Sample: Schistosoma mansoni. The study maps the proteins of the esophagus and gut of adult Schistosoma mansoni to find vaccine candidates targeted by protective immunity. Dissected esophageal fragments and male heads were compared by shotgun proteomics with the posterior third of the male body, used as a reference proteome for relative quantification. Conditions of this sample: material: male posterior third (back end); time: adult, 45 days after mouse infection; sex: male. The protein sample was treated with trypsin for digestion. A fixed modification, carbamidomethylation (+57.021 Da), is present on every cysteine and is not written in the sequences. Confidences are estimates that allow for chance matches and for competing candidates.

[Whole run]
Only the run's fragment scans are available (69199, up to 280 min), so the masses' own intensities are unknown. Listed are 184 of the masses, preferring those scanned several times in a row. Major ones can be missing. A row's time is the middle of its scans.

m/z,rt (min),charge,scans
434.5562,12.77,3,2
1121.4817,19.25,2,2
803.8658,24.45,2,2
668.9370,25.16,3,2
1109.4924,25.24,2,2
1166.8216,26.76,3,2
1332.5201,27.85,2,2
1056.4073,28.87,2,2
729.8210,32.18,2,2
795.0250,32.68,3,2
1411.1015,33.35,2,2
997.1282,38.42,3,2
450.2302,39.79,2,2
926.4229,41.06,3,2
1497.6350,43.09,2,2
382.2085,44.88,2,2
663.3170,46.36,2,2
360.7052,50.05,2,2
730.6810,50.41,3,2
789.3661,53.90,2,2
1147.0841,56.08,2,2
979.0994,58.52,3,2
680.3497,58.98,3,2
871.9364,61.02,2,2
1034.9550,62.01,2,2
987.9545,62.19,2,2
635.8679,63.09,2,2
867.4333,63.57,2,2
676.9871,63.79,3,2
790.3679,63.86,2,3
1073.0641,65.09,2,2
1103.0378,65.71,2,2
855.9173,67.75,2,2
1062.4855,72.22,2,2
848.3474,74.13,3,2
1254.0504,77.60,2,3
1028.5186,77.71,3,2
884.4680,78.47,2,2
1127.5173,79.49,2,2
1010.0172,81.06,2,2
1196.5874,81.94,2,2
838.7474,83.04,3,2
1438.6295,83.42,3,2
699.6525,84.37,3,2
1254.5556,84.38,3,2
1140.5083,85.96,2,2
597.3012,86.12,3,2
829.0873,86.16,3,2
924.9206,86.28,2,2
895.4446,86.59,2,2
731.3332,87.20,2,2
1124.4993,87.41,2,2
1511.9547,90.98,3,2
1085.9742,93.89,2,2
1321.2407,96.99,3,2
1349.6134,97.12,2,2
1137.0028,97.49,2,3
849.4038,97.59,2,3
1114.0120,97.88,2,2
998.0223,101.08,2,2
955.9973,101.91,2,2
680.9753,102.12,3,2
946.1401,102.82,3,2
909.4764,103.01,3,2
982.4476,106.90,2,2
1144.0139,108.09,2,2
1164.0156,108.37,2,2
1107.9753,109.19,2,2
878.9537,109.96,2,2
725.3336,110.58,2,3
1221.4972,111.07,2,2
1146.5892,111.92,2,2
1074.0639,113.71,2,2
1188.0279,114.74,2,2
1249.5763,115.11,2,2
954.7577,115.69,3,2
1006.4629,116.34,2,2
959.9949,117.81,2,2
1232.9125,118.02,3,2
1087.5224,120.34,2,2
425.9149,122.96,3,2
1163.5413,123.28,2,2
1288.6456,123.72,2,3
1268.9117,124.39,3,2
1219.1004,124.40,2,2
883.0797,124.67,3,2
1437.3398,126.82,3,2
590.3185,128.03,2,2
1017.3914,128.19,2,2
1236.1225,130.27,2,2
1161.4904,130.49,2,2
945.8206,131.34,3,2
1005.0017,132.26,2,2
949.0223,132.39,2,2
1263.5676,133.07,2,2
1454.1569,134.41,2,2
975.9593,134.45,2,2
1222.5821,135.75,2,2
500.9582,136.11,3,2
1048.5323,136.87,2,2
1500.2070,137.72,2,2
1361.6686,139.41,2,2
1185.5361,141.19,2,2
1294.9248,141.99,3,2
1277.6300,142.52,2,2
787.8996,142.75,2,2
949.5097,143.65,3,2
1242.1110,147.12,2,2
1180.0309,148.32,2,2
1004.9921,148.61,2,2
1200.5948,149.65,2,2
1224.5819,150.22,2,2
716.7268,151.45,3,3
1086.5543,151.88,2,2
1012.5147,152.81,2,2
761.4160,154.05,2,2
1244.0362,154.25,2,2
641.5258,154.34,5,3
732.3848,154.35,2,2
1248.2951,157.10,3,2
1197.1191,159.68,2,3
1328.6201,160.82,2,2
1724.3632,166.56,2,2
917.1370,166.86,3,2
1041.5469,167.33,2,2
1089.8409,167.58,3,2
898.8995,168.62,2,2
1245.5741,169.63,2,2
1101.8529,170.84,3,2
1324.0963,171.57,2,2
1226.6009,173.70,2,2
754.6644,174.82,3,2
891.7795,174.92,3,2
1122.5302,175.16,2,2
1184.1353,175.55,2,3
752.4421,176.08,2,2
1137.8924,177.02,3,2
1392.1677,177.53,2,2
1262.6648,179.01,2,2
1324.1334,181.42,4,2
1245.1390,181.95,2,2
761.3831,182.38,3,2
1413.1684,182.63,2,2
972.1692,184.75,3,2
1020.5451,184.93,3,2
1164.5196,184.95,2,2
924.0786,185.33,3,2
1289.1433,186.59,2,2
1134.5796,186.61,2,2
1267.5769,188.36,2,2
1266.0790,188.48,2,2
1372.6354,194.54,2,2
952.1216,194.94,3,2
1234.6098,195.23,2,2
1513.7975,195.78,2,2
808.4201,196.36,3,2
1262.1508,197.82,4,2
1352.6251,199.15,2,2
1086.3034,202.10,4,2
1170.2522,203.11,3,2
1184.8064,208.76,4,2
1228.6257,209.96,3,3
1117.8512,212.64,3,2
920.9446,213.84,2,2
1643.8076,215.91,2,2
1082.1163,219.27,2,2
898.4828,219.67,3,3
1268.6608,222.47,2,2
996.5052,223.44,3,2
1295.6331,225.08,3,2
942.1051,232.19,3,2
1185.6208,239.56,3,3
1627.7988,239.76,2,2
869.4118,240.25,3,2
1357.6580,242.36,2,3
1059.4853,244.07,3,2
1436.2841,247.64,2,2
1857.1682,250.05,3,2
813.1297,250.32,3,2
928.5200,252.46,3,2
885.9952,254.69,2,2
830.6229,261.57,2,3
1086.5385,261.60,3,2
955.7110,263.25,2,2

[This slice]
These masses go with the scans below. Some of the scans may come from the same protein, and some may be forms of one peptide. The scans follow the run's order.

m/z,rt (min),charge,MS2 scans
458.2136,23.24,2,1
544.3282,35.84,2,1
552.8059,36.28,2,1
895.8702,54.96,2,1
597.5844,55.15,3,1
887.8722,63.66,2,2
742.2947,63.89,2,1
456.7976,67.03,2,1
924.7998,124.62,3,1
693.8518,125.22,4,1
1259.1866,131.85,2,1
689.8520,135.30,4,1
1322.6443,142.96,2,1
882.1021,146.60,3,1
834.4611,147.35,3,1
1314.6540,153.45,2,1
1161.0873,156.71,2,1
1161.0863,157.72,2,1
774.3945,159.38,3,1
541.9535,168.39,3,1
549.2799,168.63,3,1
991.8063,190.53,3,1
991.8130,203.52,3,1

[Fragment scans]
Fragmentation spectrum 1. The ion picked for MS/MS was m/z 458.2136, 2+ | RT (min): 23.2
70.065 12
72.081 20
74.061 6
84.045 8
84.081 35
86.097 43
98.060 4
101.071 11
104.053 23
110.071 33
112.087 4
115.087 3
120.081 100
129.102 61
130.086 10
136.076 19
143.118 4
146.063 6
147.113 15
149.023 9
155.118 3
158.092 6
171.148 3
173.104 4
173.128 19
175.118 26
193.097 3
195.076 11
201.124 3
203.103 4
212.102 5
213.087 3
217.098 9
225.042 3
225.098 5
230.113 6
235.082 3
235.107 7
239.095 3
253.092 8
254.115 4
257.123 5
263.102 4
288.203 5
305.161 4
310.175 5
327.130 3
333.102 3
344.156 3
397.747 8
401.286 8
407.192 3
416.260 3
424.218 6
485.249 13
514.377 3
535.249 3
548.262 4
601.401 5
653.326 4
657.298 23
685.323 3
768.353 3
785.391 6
Peak identities:
147.113,y1
310.175,y2
424.218,y3
653.326,y5
768.353,y6
263.102,b2
129.102,y1-H2O
130.086,y1-NH3
407.192,y3-NH3
535.249,y4-NH3
235.107,a2
344.156,int. TQN
74.061,T immonium
84.045,Q-NH3 immonium
84.081,K-NH3 immonium
101.071,Q immonium
120.081,F immonium
136.076,Y immonium
Peptide: FDTQNYK, high, 99%

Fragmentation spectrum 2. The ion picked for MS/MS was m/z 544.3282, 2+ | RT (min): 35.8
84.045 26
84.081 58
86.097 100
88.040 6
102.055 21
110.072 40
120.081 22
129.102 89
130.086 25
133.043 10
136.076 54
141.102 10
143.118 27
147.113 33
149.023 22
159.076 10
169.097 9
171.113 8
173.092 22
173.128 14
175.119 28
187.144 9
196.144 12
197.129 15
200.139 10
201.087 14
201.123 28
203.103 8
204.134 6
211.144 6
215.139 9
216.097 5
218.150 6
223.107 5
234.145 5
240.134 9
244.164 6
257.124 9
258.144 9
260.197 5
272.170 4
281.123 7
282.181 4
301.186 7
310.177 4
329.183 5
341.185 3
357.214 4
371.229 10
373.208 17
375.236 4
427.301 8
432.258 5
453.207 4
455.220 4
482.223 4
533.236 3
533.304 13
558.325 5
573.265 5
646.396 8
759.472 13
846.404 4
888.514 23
Peak identities:
175.119,y1
375.236,y3
432.258,y4
533.304,y5
646.396,y6
759.472,y7
888.514,y8
200.139,b2
329.183,b3
357.214,b7 2+
371.229,y7-H2O 2+
301.186,a3
240.134,int. GIS-H2O
258.144,int. GIS
84.045,E-H2O immonium
84.081,K-NH3 immonium
86.097,L/I immonium
102.055,E immonium
Peptide: AKELITGISR, fairly high, 90%

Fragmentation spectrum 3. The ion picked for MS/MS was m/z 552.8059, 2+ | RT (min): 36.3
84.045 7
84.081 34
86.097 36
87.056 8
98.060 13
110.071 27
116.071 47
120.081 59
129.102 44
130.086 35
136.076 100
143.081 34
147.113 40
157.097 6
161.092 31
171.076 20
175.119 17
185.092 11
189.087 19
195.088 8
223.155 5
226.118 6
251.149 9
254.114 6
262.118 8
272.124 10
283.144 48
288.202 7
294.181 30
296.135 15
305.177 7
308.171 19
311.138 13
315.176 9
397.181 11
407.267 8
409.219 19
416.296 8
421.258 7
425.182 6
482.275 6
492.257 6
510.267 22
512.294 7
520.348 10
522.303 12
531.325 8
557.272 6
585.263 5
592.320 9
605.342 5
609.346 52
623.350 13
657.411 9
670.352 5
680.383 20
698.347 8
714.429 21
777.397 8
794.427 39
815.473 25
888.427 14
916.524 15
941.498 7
Peak identities:
147.113,y1
294.181,y2
407.267,y3
520.348,y4
657.411,y5
714.429,y6
815.473,y7
916.524,y8
189.087,b2
585.263,b6
698.347,b7
129.102,y1-H2O
130.086,y1-NH3
171.076,b2-H2O
272.124,b3-H2O
161.092,a2
557.272,a6
670.352,a7
296.135,int. TGH
308.171,int. GHL
397.181,int. TTGH
409.219,int. TGHL
421.258,int. GHLI
84.081,K-NH3 immonium
86.097,L/I immonium
110.071,H immonium
120.081,F immonium
Peptide: STTTGHLIFK, high, 99%

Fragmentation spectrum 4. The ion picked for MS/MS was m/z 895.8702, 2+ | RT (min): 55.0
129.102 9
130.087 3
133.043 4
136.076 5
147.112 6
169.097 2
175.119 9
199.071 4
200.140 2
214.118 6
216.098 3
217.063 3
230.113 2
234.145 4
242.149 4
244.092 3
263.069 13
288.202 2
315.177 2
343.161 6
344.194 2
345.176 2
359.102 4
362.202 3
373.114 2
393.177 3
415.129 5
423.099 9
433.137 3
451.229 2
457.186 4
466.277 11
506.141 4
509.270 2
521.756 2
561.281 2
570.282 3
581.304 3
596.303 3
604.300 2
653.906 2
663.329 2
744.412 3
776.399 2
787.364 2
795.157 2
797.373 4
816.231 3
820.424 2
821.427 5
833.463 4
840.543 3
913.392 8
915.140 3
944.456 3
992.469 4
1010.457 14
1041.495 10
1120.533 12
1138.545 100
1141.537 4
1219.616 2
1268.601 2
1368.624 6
Peak identities:
147.112,y1
466.277,y3
581.304,y4
797.373,y6
944.456,y7
1041.495,y8
1138.545,y9
1368.624,y11
263.069,b2
423.099,b3
129.102,y1-H2O
130.087,y1-NH3
1120.533,y9-H2O
199.071,b2-CH4SO
359.102,b3-CH4SO
506.141,b4-H2O
133.043,C(cam) immonium
136.076,Y immonium
Peptide: M[Oxidation]DCTEPPFSEDRYK, high, 99%

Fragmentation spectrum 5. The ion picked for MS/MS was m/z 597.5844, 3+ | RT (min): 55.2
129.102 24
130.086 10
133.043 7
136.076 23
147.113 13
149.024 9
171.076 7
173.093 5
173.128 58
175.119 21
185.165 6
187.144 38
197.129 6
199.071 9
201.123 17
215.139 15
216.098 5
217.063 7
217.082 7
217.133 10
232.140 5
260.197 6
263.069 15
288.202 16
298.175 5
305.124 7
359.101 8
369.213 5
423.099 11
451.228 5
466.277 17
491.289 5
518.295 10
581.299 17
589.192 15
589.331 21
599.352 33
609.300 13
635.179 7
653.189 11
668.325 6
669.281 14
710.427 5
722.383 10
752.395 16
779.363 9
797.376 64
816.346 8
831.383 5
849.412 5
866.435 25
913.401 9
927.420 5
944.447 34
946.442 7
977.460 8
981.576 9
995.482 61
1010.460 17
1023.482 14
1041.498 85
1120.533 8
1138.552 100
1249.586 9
Same neutral mass as scan 4, in a different charge state and at about the same time. The peaks in common include scan 4's b3, y1, y3, y4, y6, y7, y8 and y9.
Peak identities:
147.113,y1
466.277,y3
581.299,y4
797.376,y6
944.447,y7
1041.498,y8
1138.552,y9
263.069,b2
423.099,b3
653.189,b5
129.102,y1-H2O
130.086,y1-NH3
779.363,y6-H2O
927.420,y7-NH3
1023.482,y8-H2O
1120.533,y9-H2O
1249.586,y10-H2O
199.071,b2-CH4SO
359.101,b3-CH4SO
589.192,b5-CH4SO
635.179,b5-H2O
217.082,int. SE
133.043,C(cam) immonium
136.076,Y immonium
Peptide: M[Oxidation]DCTEPPFSEDRYK, high, 99%
Looks chimeric with: TVENYATEIR (2+), giving y1 175.119, b2 201.123, y2 288.202, y4 518.295, y5 589.331, y6 752.395, y7 866.435, y8 995.482

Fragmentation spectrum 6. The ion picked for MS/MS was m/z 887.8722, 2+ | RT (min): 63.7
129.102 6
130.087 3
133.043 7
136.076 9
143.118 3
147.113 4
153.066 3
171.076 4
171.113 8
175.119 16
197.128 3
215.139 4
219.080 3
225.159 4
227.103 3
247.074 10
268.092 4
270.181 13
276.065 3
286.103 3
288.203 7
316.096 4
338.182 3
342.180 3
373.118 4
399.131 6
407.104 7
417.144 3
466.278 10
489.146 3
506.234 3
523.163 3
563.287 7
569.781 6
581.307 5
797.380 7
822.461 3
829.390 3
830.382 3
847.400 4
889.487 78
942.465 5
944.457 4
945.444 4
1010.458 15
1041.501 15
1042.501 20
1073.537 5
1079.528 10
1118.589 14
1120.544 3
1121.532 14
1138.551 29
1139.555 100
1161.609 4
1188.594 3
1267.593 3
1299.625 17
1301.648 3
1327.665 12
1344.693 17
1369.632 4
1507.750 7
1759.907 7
Against scan 4, this peptide measures about 16.00 Da lighter. Recurring here: that scan's y1, y3, y4, y6, y7, y8 and y9. Moved by the same mass: that scan's b2 to 247.074, b3 to 407.104.
Peak identities:
147.113,y1
466.278,y3
581.307,y4
797.380,y6
944.457,y7
1041.501,y8
1138.551,y9
569.781,y9 2+
1267.593,y10
247.074,b2
407.104,b3
129.102,y1-H2O
130.087,y1-NH3
563.287,y4-H2O
1120.544,y9-H2O
1121.532,y9-NH3
219.080,a2
342.180,int. PPF
133.043,C(cam) immonium
136.076,Y immonium
1042.501,y8 13C
Peptide: MDCTEPPFSEDRYK, high, 99%

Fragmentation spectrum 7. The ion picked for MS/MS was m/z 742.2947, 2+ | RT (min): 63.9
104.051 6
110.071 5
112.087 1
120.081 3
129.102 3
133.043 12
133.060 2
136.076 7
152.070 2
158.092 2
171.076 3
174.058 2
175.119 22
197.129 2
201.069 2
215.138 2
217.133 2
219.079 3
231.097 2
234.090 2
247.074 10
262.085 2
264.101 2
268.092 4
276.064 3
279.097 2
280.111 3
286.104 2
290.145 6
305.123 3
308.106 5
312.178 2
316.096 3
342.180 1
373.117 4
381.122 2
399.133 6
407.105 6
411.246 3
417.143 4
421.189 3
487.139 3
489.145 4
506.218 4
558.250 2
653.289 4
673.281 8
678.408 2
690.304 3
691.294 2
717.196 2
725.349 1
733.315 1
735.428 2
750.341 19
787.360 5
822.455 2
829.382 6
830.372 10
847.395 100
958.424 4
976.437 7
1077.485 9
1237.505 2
Compared with scan 6, the neutral mass is about 291.15 Da lighter. Shared peaks include that scan's b2 and b3. Shifted by that mass: scan 6's y3 to 175.119 (y1 here), y4 to 290.145 (y2 here), y6 to 506.218 (y4 here), y7 to 653.289 (y5 here), y8 to 750.341 (y6 here).
Peak identities:
175.119,y1
290.145,y2
506.218,y4
653.289,y5
750.341,y6
847.395,y7
976.437,y8
1077.485,y9
1237.505,y10
247.074,b2
407.105,b3
158.092,y1-NH3
733.315,y6-NH3
829.382,y7-H2O
830.372,y7-NH3
958.424,y8-H2O
219.079,a2
231.097,int. TE
234.090,int. CT-CO
262.085,int. CT
276.064,int. DC
342.180,int. PPF
673.281,int. PPFSED
104.051,M immonium
112.087,R-NH3 immonium
120.081,F immonium
133.043,C(cam) immonium
Peptide: MDCTEPPFSEDR, high, 99%

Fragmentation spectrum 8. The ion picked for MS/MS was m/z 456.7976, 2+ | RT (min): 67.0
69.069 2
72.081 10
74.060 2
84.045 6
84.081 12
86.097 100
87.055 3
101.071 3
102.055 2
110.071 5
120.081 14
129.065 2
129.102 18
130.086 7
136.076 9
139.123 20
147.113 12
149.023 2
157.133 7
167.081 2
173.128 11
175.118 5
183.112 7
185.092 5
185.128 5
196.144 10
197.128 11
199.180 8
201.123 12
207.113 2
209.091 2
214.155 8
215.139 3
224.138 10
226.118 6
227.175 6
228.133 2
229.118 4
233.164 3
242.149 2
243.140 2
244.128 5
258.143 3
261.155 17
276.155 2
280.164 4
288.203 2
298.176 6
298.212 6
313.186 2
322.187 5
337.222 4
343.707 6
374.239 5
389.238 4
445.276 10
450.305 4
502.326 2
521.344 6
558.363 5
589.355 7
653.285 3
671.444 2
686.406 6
Peak identities:
147.113,y1
261.155,y2
374.239,y3
445.276,y4
558.363,y5
671.444,y6
242.149,b2
129.102,y1-H2O
130.086,y1-NH3
244.128,y2-NH3
224.138,b2-H2O
337.222,b3-H2O
450.305,b4-H2O
521.344,b5-H2O
101.071,a1
214.155,a2
157.133,int. IA-CO
185.128,int. IA
199.180,int. LI-CO
227.175,int. LI
228.133,int. IN
298.212,int. IIA
84.045,Q-NH3 immonium
84.081,K-NH3 immonium
86.097,L/I immonium
87.055,N immonium
Peptide: QLIIAINK, high, 99%
Looks chimeric with: LDPSILEK (2+), giving b2 229.118, y2 276.155, y3 389.238, y4 502.326, y5 589.355, y6 686.406

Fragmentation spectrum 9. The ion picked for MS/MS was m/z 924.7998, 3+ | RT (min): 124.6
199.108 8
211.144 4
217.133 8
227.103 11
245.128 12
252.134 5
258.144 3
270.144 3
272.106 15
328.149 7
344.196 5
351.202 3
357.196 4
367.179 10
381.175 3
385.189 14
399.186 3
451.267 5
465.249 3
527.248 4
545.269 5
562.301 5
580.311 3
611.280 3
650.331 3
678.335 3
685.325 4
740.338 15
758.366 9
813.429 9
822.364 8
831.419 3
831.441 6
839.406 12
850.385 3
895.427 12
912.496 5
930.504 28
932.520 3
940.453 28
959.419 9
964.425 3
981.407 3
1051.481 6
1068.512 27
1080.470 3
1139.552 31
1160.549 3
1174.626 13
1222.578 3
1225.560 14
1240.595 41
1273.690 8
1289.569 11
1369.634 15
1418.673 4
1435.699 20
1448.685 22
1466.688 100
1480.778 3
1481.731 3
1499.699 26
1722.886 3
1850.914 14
Peak identities:
822.364,y7
959.419,y8
1289.569,y11
1499.699,y13
562.301,b5
831.441,b8
930.504,b9
1174.626,b11
1273.690,b12
258.144,y2-H2O
758.366,y7-CH4SO
895.427,y8-CH4SO
1225.560,y11-CH4SO
1435.699,y13-CH4SO
211.144,b2-NH3
545.269,b5-NH3
813.429,b8-H2O
912.496,b9-H2O
1240.595,b23-NH3 2+
252.134,int. PAT-H2O
270.144,int. PAT
344.196,int. VPF
678.335,int. PISGWH
Peptide: KVGYNPATVPFVPISGWHGDNM[Oxidation]IEK, fairly high, 90%

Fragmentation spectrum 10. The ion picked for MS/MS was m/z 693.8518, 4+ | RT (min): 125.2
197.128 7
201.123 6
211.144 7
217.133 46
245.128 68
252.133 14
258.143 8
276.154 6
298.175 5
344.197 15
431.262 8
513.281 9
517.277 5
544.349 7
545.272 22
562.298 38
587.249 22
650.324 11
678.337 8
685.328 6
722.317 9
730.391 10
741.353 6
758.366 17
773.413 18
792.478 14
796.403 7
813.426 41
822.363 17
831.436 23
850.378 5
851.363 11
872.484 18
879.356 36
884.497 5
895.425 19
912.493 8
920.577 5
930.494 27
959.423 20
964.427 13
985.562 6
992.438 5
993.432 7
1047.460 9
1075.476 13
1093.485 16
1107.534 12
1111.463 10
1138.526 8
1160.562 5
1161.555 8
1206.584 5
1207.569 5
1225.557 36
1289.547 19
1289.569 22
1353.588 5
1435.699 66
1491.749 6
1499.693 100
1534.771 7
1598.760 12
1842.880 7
The same neutral mass as scan 9, at another charge. The peaks in common include scan 9's b5, b8, b9, y7, y8, y11 and y13.
Peak identities:
276.154,y2
650.324,y5
822.363,y7
959.423,y8
1289.547,y11
1499.693,y13
1598.760,y14
1842.880,y16
562.298,b5
730.391,b7
831.436,b8
930.494,b9
258.143,y2-H2O
758.366,y7-CH4SO
895.425,y8-CH4SO
1138.526,y10-CH4SO
1225.557,y11-CH4SO
1435.699,y13-CH4SO
741.353,y13-H2O 2+
1534.771,y14-CH4SO
211.144,b2-NH3
545.272,b5-NH3
813.426,b8-H2O
912.493,b9-H2O
298.175,int. TVP
344.197,int. VPF
678.337,int. PISGWH
Peptide: KVGYNPATVPFVPISGWHGDNM[Oxidation]IEK, fairly high, 90%

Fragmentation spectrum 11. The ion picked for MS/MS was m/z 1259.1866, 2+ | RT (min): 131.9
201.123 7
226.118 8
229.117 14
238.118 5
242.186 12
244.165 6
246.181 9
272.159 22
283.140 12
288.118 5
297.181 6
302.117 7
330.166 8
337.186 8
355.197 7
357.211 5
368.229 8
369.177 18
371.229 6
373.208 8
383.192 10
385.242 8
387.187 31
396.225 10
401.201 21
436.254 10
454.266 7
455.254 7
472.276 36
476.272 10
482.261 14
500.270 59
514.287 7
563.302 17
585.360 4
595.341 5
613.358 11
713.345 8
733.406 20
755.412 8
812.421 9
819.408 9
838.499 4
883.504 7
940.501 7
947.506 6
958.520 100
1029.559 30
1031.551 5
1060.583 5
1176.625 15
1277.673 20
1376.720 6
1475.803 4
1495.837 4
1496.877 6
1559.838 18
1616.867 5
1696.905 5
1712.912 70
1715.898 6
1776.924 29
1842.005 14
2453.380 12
Peak identities:
246.181,y2
476.272,y4
563.302,y5
733.406,y7
958.520,y9
1029.559,y10
1176.625,y11
1277.673,y12
1376.720,y13
1475.803,y14
1776.924,y17
229.117,b2
330.166,b3
387.187,b4
500.270,b5
613.358,b6
838.499,b8
1559.838,b15
1842.005,b18
357.211,y3-H2O
940.501,y9-H2O
1712.912,y17-CH4SO
369.177,b4-H2O
482.261,b5-H2O
595.341,b6-H2O
201.123,a2
472.276,a5
585.360,a6
226.118,int. PQ
242.186,int. IK
272.159,int. TGI
283.140,int. PQG
288.118,int. ETG
302.117,int. PGM[Oxidation]
385.242,int. TGII
396.225,int. PQGL
401.201,int. ETGI
Peptide: VETGIIKPGM[Oxidation]VVTFAPQGLSTEVK, high, 99%

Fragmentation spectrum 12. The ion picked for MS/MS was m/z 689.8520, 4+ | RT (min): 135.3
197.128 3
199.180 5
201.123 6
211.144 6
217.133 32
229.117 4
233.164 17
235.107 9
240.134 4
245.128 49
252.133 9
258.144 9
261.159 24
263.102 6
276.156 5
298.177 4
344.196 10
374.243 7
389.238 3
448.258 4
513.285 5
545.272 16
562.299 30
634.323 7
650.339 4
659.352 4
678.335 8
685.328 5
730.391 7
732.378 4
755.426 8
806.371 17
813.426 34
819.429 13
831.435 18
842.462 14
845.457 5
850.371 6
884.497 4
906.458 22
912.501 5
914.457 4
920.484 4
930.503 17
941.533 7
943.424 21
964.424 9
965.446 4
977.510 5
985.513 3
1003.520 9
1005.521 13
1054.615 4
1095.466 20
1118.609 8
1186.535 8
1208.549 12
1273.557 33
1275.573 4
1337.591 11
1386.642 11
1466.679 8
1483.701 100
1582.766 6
Relative to scan 9, the neutral mass is about 16.00 Da lighter. The peaks in common include that scan's b5, b8 and b9. Shifted by that mass: scan 9's y7 to 806.371, y8 to 943.424, y11 to 1273.557, y13 to 1483.701.
Peak identities:
276.156,y2
389.238,y3
634.323,y5
806.371,y7
943.424,y8
1186.535,y10
1273.557,y11
1386.642,y12
1483.701,y13
1582.766,y14
732.378,y20 3+
448.258,b4
562.299,b5
659.352,b6
730.391,b7
831.435,b8
930.503,b9
258.144,y2-H2O
252.133,y4-NH3 2+
1466.679,y13-NH3
211.144,b2-NH3
545.272,b5-NH3
813.426,b8-H2O
912.501,b9-H2O
197.128,int. VP
201.123,int. TV
217.133,int. PF-CO
245.128,int. PF
298.177,int. TVP
344.196,int. VPF
678.335,int. PISGWH
Peptide: KVGYNPATVPFVPISGWHGDNMIEK, high, 99%

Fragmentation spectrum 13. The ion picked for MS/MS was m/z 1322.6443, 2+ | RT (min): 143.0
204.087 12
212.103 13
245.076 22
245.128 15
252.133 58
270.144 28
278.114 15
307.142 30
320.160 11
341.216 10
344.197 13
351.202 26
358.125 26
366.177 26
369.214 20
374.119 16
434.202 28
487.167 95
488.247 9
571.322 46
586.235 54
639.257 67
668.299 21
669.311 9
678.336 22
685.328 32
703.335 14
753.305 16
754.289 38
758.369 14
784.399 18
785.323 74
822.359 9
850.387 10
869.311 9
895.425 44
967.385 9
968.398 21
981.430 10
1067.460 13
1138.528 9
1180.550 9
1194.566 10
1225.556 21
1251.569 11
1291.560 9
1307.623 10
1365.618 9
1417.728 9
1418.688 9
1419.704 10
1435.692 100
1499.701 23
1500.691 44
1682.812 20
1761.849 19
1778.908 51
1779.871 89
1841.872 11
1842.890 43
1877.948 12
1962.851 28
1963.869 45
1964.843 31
Against scan 9, the neutral mass is about 128.10 Da lighter. Shared peaks include scan 9's y7 and y13. Shifted by that mass: scan 9's b5 to 434.202 (b4 here), b8 to 703.335 (b7 here).
Peak identities:
822.359,y7
1499.701,y13
1842.890,y16
320.160,b3
434.202,b4
703.335,b7
758.369,y7-CH4SO
895.425,y8-CH4SO
1138.528,y10-CH4SO
1225.556,y11-CH4SO
1435.692,y13-CH4SO
1877.948,y17-CH4SO
685.328,b7-H2O
784.399,b8-H2O
Peptide: VGYNPATVPFVPISGWHGDNM[Oxidation]IEK, fairly high, 90%

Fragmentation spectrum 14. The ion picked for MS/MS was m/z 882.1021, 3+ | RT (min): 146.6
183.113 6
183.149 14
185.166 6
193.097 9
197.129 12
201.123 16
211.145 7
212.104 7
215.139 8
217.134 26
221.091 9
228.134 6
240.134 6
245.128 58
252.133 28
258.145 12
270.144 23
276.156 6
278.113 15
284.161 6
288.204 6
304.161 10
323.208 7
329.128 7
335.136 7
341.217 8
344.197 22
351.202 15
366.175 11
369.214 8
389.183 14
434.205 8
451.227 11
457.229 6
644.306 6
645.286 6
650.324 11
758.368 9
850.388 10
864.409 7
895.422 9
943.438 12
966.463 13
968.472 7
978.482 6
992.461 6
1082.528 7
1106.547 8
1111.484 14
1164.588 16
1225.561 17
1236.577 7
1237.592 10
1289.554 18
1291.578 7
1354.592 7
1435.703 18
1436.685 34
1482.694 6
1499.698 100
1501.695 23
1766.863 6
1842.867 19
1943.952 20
Relative to scan 9, the neutral mass is about 128.09 Da lighter. Shared peaks include that scan's y11 and y13. Shifted by that mass: that scan's b5 to 434.205 (b4 here).
Peak identities:
276.156,y2
650.324,y5
1289.554,y11
645.286,y11 2+
1499.698,y13
434.205,b4
258.145,y2-H2O
758.368,y7-CH4SO
1225.561,y11-CH4SO
1435.703,y13-CH4SO
864.409,y15-H2O 2+
252.133,int. PAT-H2O
270.144,int. PAT
335.136,int. GYN
344.197,int. VPF
369.214,int. PATV
Peptide: VGYNPATVPFVPISGWHGDNM[Oxidation]IEK, fairly high, 90%

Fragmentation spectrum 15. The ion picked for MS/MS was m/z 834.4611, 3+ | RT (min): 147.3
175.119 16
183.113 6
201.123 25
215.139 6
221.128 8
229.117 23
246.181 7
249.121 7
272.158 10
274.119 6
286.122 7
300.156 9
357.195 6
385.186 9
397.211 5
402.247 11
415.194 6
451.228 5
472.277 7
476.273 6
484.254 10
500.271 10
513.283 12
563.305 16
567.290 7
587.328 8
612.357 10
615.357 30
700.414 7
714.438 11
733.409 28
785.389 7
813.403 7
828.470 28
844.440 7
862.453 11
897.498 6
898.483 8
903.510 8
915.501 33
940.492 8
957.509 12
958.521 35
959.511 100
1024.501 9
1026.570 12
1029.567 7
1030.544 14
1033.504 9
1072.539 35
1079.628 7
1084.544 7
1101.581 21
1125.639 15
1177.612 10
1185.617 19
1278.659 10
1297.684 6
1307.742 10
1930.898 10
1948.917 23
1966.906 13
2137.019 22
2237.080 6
Relative to scan 11, the neutral mass is about 16.00 Da lighter. Recurring here: scan 11's b2, b5, y2, y4, y5, y7, y9 and y10.
Peak identities:
246.181,y2
476.273,y4
563.305,y5
733.409,y7
958.521,y9
1029.567,y10
229.117,b2
500.271,b5
1026.570,b10
1125.639,b11
844.440,y8-NH3
1307.742,b13-H2O
201.123,a2
472.277,a5
828.470,precursor-H2O 3+
286.122,int. PGM
Peptide: VETGIIKPGMVVTFAPQGLSTEVK, fairly high, 90%
Looks chimeric with: LGVSANSVHGYVIGEHGDSSVAVWSNVNVAGVR (4+), giving y1 175.119, y4 402.247, y6 615.357, y9 915.501, y10 1101.581, b13 1297.684

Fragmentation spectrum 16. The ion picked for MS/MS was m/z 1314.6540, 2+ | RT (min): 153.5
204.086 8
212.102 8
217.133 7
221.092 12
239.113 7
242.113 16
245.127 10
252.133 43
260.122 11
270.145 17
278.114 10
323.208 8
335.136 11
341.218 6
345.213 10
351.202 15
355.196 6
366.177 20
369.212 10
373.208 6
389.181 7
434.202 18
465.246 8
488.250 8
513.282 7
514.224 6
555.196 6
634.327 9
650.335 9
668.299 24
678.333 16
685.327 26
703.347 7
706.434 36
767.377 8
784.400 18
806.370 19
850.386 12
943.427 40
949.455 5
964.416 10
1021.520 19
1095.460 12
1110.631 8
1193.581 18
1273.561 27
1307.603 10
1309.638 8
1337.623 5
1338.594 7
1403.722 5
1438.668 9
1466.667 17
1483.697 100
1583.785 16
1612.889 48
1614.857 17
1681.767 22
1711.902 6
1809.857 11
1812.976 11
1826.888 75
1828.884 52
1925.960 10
Relative to scan 13, the neutral mass is about 15.98 Da lighter. Shared peaks include that scan's b4 and b7. Moved by the same mass: that scan's y7 to 806.370, y13 to 1483.697, y16 to 1826.888.
Peak identities:
634.327,y5
806.370,y7
943.427,y8
1273.561,y11
1483.697,y13
1826.888,y16
1925.960,y17
434.202,b4
703.347,b7
1466.667,y13-NH3
1809.857,y16-NH3
514.224,b5-NH3
685.327,b7-H2O
784.400,b8-H2O
252.133,int. PAT-H2O
270.145,int. PAT
335.136,int. GYN
355.196,int. PISG
369.212,int. PATV
678.333,int. PISGWH
Peptide: VGYNPATVPFVPISGWHGDNMIEK, fairly high, 90%

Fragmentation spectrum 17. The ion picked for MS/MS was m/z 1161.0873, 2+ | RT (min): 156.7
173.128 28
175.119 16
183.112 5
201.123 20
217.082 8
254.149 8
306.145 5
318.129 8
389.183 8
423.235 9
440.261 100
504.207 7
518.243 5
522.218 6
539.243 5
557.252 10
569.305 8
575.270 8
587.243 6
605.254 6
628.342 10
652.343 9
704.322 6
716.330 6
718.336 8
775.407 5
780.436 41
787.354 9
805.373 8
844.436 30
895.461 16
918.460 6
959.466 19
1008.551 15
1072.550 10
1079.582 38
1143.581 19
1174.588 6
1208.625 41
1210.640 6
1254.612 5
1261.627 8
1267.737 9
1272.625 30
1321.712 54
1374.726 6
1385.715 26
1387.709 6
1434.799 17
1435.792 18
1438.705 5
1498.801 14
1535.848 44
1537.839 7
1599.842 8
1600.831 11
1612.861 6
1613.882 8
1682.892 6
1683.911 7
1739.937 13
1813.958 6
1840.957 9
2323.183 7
Peak identities:
175.119,y1
440.261,y4
569.305,y5
844.436,y7
959.466,y8
1072.550,y9
1143.581,y10
1272.625,y11
1385.715,y12
1498.801,y13
1599.842,y14
201.123,b2
518.243,b5
575.270,b6
423.235,y4-NH3
652.343,y6-CH4SO
780.436,y7-CH4SO
895.461,y8-CH4SO
1008.551,y9-CH4SO
1079.582,y10-CH4SO
1208.625,y11-CH4SO
1254.612,y11-H2O
1321.712,y12-CH4SO
1434.799,y13-CH4SO
1535.848,y14-CH4SO
1739.937,y16-CH4SO
183.112,b2-H2O
557.252,b6-H2O
704.322,b7-H2O
805.373,b8-H2O
918.460,b9-H2O
173.128,a2
217.082,int. TD
306.145,int. TGF
318.129,int. TDT
1435.792,y13-CH4SO 13C
Peptide: TVTDTGFTLLEALDKM[Oxidation]EPPAR, high, 99%

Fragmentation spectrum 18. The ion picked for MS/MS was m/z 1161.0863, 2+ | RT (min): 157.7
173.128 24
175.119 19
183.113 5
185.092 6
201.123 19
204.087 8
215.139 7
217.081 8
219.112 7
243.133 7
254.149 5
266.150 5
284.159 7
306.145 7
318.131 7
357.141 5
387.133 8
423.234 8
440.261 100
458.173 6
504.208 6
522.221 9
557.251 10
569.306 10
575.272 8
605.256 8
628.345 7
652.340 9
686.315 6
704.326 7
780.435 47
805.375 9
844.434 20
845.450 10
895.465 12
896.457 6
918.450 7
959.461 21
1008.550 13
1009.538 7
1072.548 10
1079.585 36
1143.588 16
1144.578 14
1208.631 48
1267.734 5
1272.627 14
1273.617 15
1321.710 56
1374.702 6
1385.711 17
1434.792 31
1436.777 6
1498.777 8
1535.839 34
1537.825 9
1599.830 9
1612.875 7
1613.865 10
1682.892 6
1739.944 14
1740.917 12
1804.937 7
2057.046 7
The same precursor as scan 17. Recurring here: that scan's y7, y8, y9, y10, y11, y12, y13 and y14.
Peak identities:
175.119,y1
440.261,y4
569.306,y5
844.434,y7
959.461,y8
1072.548,y9
1143.588,y10
1272.627,y11
1385.711,y12
1498.777,y13
1599.830,y14
201.123,b2
575.272,b6
423.234,y4-NH3
652.340,y6-CH4SO
780.435,y7-CH4SO
895.465,y8-CH4SO
1008.550,y9-CH4SO
1079.585,y10-CH4SO
1208.631,y11-CH4SO
1321.710,y12-CH4SO
1434.792,y13-CH4SO
1535.839,y14-CH4SO
2057.046,y19-CH4SO
183.113,b2-H2O
284.159,b3-H2O
557.251,b6-H2O
704.326,b7-H2O
805.375,b8-H2O
918.450,b9-H2O
173.128,a2
266.150,int. PPA
306.145,int. TGF
318.131,int. TDT
Peptide: TVTDTGFTLLEALDKM[Oxidation]EPPAR, high, 99%

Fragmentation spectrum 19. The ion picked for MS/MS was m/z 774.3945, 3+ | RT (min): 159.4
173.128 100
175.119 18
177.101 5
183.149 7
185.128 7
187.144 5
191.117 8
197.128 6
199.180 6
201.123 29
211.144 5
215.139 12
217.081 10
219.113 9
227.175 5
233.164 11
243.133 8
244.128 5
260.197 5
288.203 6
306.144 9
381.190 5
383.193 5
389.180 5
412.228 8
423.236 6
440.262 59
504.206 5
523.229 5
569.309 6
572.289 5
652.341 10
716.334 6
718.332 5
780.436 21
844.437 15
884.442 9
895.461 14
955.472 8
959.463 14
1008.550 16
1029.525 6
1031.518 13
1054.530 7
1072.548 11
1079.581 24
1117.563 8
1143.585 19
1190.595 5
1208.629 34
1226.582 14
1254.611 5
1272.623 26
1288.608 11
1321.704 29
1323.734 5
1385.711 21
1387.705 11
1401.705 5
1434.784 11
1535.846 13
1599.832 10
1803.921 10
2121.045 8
Same neutral mass as scan 17, in a different charge state, but 3 min later. Recurring here: scan 17's y5, y7, y8, y9, y10, y11, y12 and y14.
Peak identities:
175.119,y1
440.262,y4
569.309,y5
716.334,y6
844.437,y7
959.463,y8
1072.548,y9
1143.585,y10
572.289,y10 2+
1272.623,y11
1385.711,y12
1599.832,y14
1803.921,y16
2121.045,y19
201.123,b2
423.236,y4-NH3
652.341,y6-CH4SO
780.436,y7-CH4SO
895.461,y8-CH4SO
1008.550,y9-CH4SO
1054.530,y9-H2O
1079.581,y10-CH4SO
1208.629,y11-CH4SO
1254.611,y11-H2O
1321.704,y12-CH4SO
1535.846,y14-CH4SO
1029.525,b19-H2O 2+
173.128,a2
185.128,int. AL
187.144,int. TL-CO
197.128,int. TL-H2O
199.180,int. LL-CO
215.139,int. TL
217.081,int. TD
227.175,int. LL
243.133,int. LE
244.128,int. DK
306.144,int. TGF
Peptide: TVTDTGFTLLEALDKM[Oxidation]EPPAR, high, 99%

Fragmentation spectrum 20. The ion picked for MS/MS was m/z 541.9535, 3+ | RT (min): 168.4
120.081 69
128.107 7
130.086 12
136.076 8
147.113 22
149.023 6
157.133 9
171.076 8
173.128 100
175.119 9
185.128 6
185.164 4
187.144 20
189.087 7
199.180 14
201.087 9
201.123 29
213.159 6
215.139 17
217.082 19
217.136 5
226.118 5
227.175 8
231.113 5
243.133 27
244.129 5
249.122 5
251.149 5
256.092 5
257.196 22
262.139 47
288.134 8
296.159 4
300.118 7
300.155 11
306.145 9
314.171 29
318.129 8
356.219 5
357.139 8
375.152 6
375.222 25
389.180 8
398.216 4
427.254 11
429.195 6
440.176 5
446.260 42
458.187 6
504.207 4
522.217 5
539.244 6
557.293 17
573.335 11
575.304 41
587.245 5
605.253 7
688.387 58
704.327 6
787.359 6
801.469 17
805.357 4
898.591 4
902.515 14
Against scan 18, this peptide measures about 697.32 Da lighter. Shared peaks include scan 18's b2. Shifted by that mass: that scan's y7 to 147.113 (y1 here), y8 to 262.139 (y2 here), y9 to 375.222 (y3 here), y10 to 446.260 (y4 here), y11 to 575.304 (y5 here).
Peak identities:
147.113,y1
262.139,y2
375.222,y3
446.260,y4
575.304,y5
688.387,y6
801.469,y7
902.515,y8
201.123,b2
130.086,y1-NH3
244.129,y2-H2O
557.293,y5-H2O
704.327,b7-H2O
173.128,a2
157.133,int. AL-CO
185.128,int. AL
187.144,int. TL-CO
189.087,int. TD-CO
199.180,int. LL-CO
201.087,int. EA
215.139,int. TL
217.082,int. TD
227.175,int. LL
231.113,int. FT-H2O
243.133,int. LE
249.122,int. FT
288.134,int. TGF-H2O
296.159,int. LEA-H2O
300.118,int. TDT-H2O
300.155,int. ALD
306.145,int. TGF
314.171,int. LEA
318.129,int. TDT
356.219,int. LLE
375.152,int. TDTG
427.254,int. LLEA
429.195,int. EALD
120.081,F immonium
Peptide: TVTDTGFTLLEALDK, high, 99%

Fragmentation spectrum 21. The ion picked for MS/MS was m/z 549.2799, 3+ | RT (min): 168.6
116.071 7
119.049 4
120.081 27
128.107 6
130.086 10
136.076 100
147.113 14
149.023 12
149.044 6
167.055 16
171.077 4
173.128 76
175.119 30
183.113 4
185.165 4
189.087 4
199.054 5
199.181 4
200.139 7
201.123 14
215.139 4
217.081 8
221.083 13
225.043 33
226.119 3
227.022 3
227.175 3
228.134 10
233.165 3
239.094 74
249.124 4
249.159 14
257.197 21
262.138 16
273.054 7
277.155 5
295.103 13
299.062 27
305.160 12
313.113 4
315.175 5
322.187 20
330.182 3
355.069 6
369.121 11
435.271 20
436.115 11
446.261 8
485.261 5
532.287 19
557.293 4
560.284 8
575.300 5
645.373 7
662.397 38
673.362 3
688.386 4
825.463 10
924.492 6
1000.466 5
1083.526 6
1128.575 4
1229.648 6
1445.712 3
Peak identities: -
Peptide: no reliable match

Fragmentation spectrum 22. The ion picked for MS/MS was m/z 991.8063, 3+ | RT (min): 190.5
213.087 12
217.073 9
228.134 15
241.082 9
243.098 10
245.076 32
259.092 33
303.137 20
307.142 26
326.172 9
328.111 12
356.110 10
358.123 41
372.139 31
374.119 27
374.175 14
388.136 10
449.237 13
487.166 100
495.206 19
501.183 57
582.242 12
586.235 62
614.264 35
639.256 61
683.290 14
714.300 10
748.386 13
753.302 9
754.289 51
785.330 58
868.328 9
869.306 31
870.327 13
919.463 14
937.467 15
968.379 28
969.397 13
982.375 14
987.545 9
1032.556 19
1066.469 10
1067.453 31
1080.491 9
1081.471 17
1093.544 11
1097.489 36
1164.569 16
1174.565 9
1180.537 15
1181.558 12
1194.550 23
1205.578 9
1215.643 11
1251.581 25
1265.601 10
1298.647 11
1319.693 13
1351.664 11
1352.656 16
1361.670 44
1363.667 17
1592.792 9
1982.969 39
Peak identities:
937.467,y9
1093.544,y11
1164.569,y12
919.463,y9-H2O
Peptide: NM[Oxidation]ITGTSQADCAM[Oxidation]LIVAAGVGEFEAGISK, low, 60%; alternatively DPNQRPECRDLLLDPFVSDVTESDR, very low, 5%; alternatively anything else, very low, 35%
Different peptides fit this precursor.

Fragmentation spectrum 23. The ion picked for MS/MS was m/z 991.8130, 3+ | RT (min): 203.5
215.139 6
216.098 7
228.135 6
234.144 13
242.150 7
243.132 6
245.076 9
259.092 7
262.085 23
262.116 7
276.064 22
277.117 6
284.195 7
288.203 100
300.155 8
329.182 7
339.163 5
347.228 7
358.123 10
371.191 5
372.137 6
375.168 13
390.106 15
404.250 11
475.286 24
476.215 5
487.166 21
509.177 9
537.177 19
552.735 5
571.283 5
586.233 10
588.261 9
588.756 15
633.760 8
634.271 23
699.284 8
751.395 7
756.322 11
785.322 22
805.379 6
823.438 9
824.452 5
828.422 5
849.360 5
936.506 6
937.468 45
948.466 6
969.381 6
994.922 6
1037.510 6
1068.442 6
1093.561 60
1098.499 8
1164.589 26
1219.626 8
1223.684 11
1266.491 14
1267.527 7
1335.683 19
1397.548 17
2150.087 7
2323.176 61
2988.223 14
Peak identities:
234.144,y2
347.228,y3
404.250,y4
475.286,y5
751.395,y7
937.468,y9
1093.561,y11
1164.589,y12
262.085,b2
375.168,b3
476.215,b4
1266.491,b12
228.135,int. AGV
242.150,int. VAA
284.195,int. IVA
329.182,int. AGIS
371.191,int. EAGI
Peptide: NM[Oxidation]ITGTSQADCAM[Oxidation]LIVAAGVGEFEAGISK, fairly high, 90%

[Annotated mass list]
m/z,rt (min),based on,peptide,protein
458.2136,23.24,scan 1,FDTQNYK,Elongation factor 1-alpha (G4VAD2)
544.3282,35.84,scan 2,AKELITGISR,-
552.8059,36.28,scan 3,STTTGHLIFK,Elongation factor 1-alpha (G4VAD2)
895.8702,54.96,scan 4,M[Oxidation]DCTEPPFSEDRYK,Elongation factor 1-alpha (G4VAD2)
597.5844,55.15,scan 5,M[Oxidation]DCTEPPFSEDRYK,Elongation factor 1-alpha (G4VAD2)
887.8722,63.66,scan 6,MDCTEPPFSEDRYK,Elongation factor 1-alpha (G4VAD2)
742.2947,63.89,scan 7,MDCTEPPFSEDR,Elongation factor 1-alpha (G4VAD2)
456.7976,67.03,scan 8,QLIIAINK,Elongation factor 1-alpha (G4VAD2)
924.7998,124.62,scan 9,KVGYNPATVPFVPISGWHGDNM[Oxidation]IEK,Elongation factor 1-alpha (G4VAD2)
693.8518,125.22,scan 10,KVGYNPATVPFVPISGWHGDNM[Oxidation]IEK,Elongation factor 1-alpha (G4VAD2)
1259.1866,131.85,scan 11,VETGIIKPGM[Oxidation]VVTFAPQGLSTEVK,Elongation factor 1-alpha (G4VAD2)
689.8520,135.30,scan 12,KVGYNPATVPFVPISGWHGDNMIEK,Elongation factor 1-alpha (G4VAD2)
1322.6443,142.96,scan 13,VGYNPATVPFVPISGWHGDNM[Oxidation]IEK,Elongation factor 1-alpha (G4VAD2)
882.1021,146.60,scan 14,VGYNPATVPFVPISGWHGDNM[Oxidation]IEK,Elongation factor 1-alpha (G4VAD2)
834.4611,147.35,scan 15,VETGIIKPGMVVTFAPQGLSTEVK,Elongation factor 1-alpha (G4VAD2)
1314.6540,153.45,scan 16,VGYNPATVPFVPISGWHGDNMIEK,Elongation factor 1-alpha (G4VAD2)
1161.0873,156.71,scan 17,TVTDTGFTLLEALDKM[Oxidation]EPPAR,Elongation factor 1-alpha (G4VAD2)
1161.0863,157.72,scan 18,TVTDTGFTLLEALDKM[Oxidation]EPPAR,Elongation factor 1-alpha (G4VAD2)
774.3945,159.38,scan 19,TVTDTGFTLLEALDKM[Oxidation]EPPAR,Elongation factor 1-alpha (G4VAD2)
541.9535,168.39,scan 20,TVTDTGFTLLEALDK,Elongation factor 1-alpha (G4VAD2)
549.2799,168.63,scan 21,unlabelled,-
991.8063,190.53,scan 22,NM[Oxidation]ITGTSQADCAM[Oxidation]LIVAAGVGEFEAGISK (uncertain),"Elongation factor 1-alpha (G4VAD2), if the peptide is right"
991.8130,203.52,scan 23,NM[Oxidation]ITGTSQADCAM[Oxidation]LIVAAGVGEFEAGISK,Elongation factor 1-alpha (G4VAD2)

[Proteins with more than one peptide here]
- Scans 1, 3, 4, 5, 6, 7, 8, 9, 10, 11, 12, 13, 14, 15, 16, 17, 18, 19, 20 and 23: 11 peptides of Elongation factor 1-alpha (G4VAD2). These scans cover residues 21-30, 80-86, 101-129, 147-168, 180-204, 224-244 and 271-294 of its 465 residues. Scan 22 may belong here too.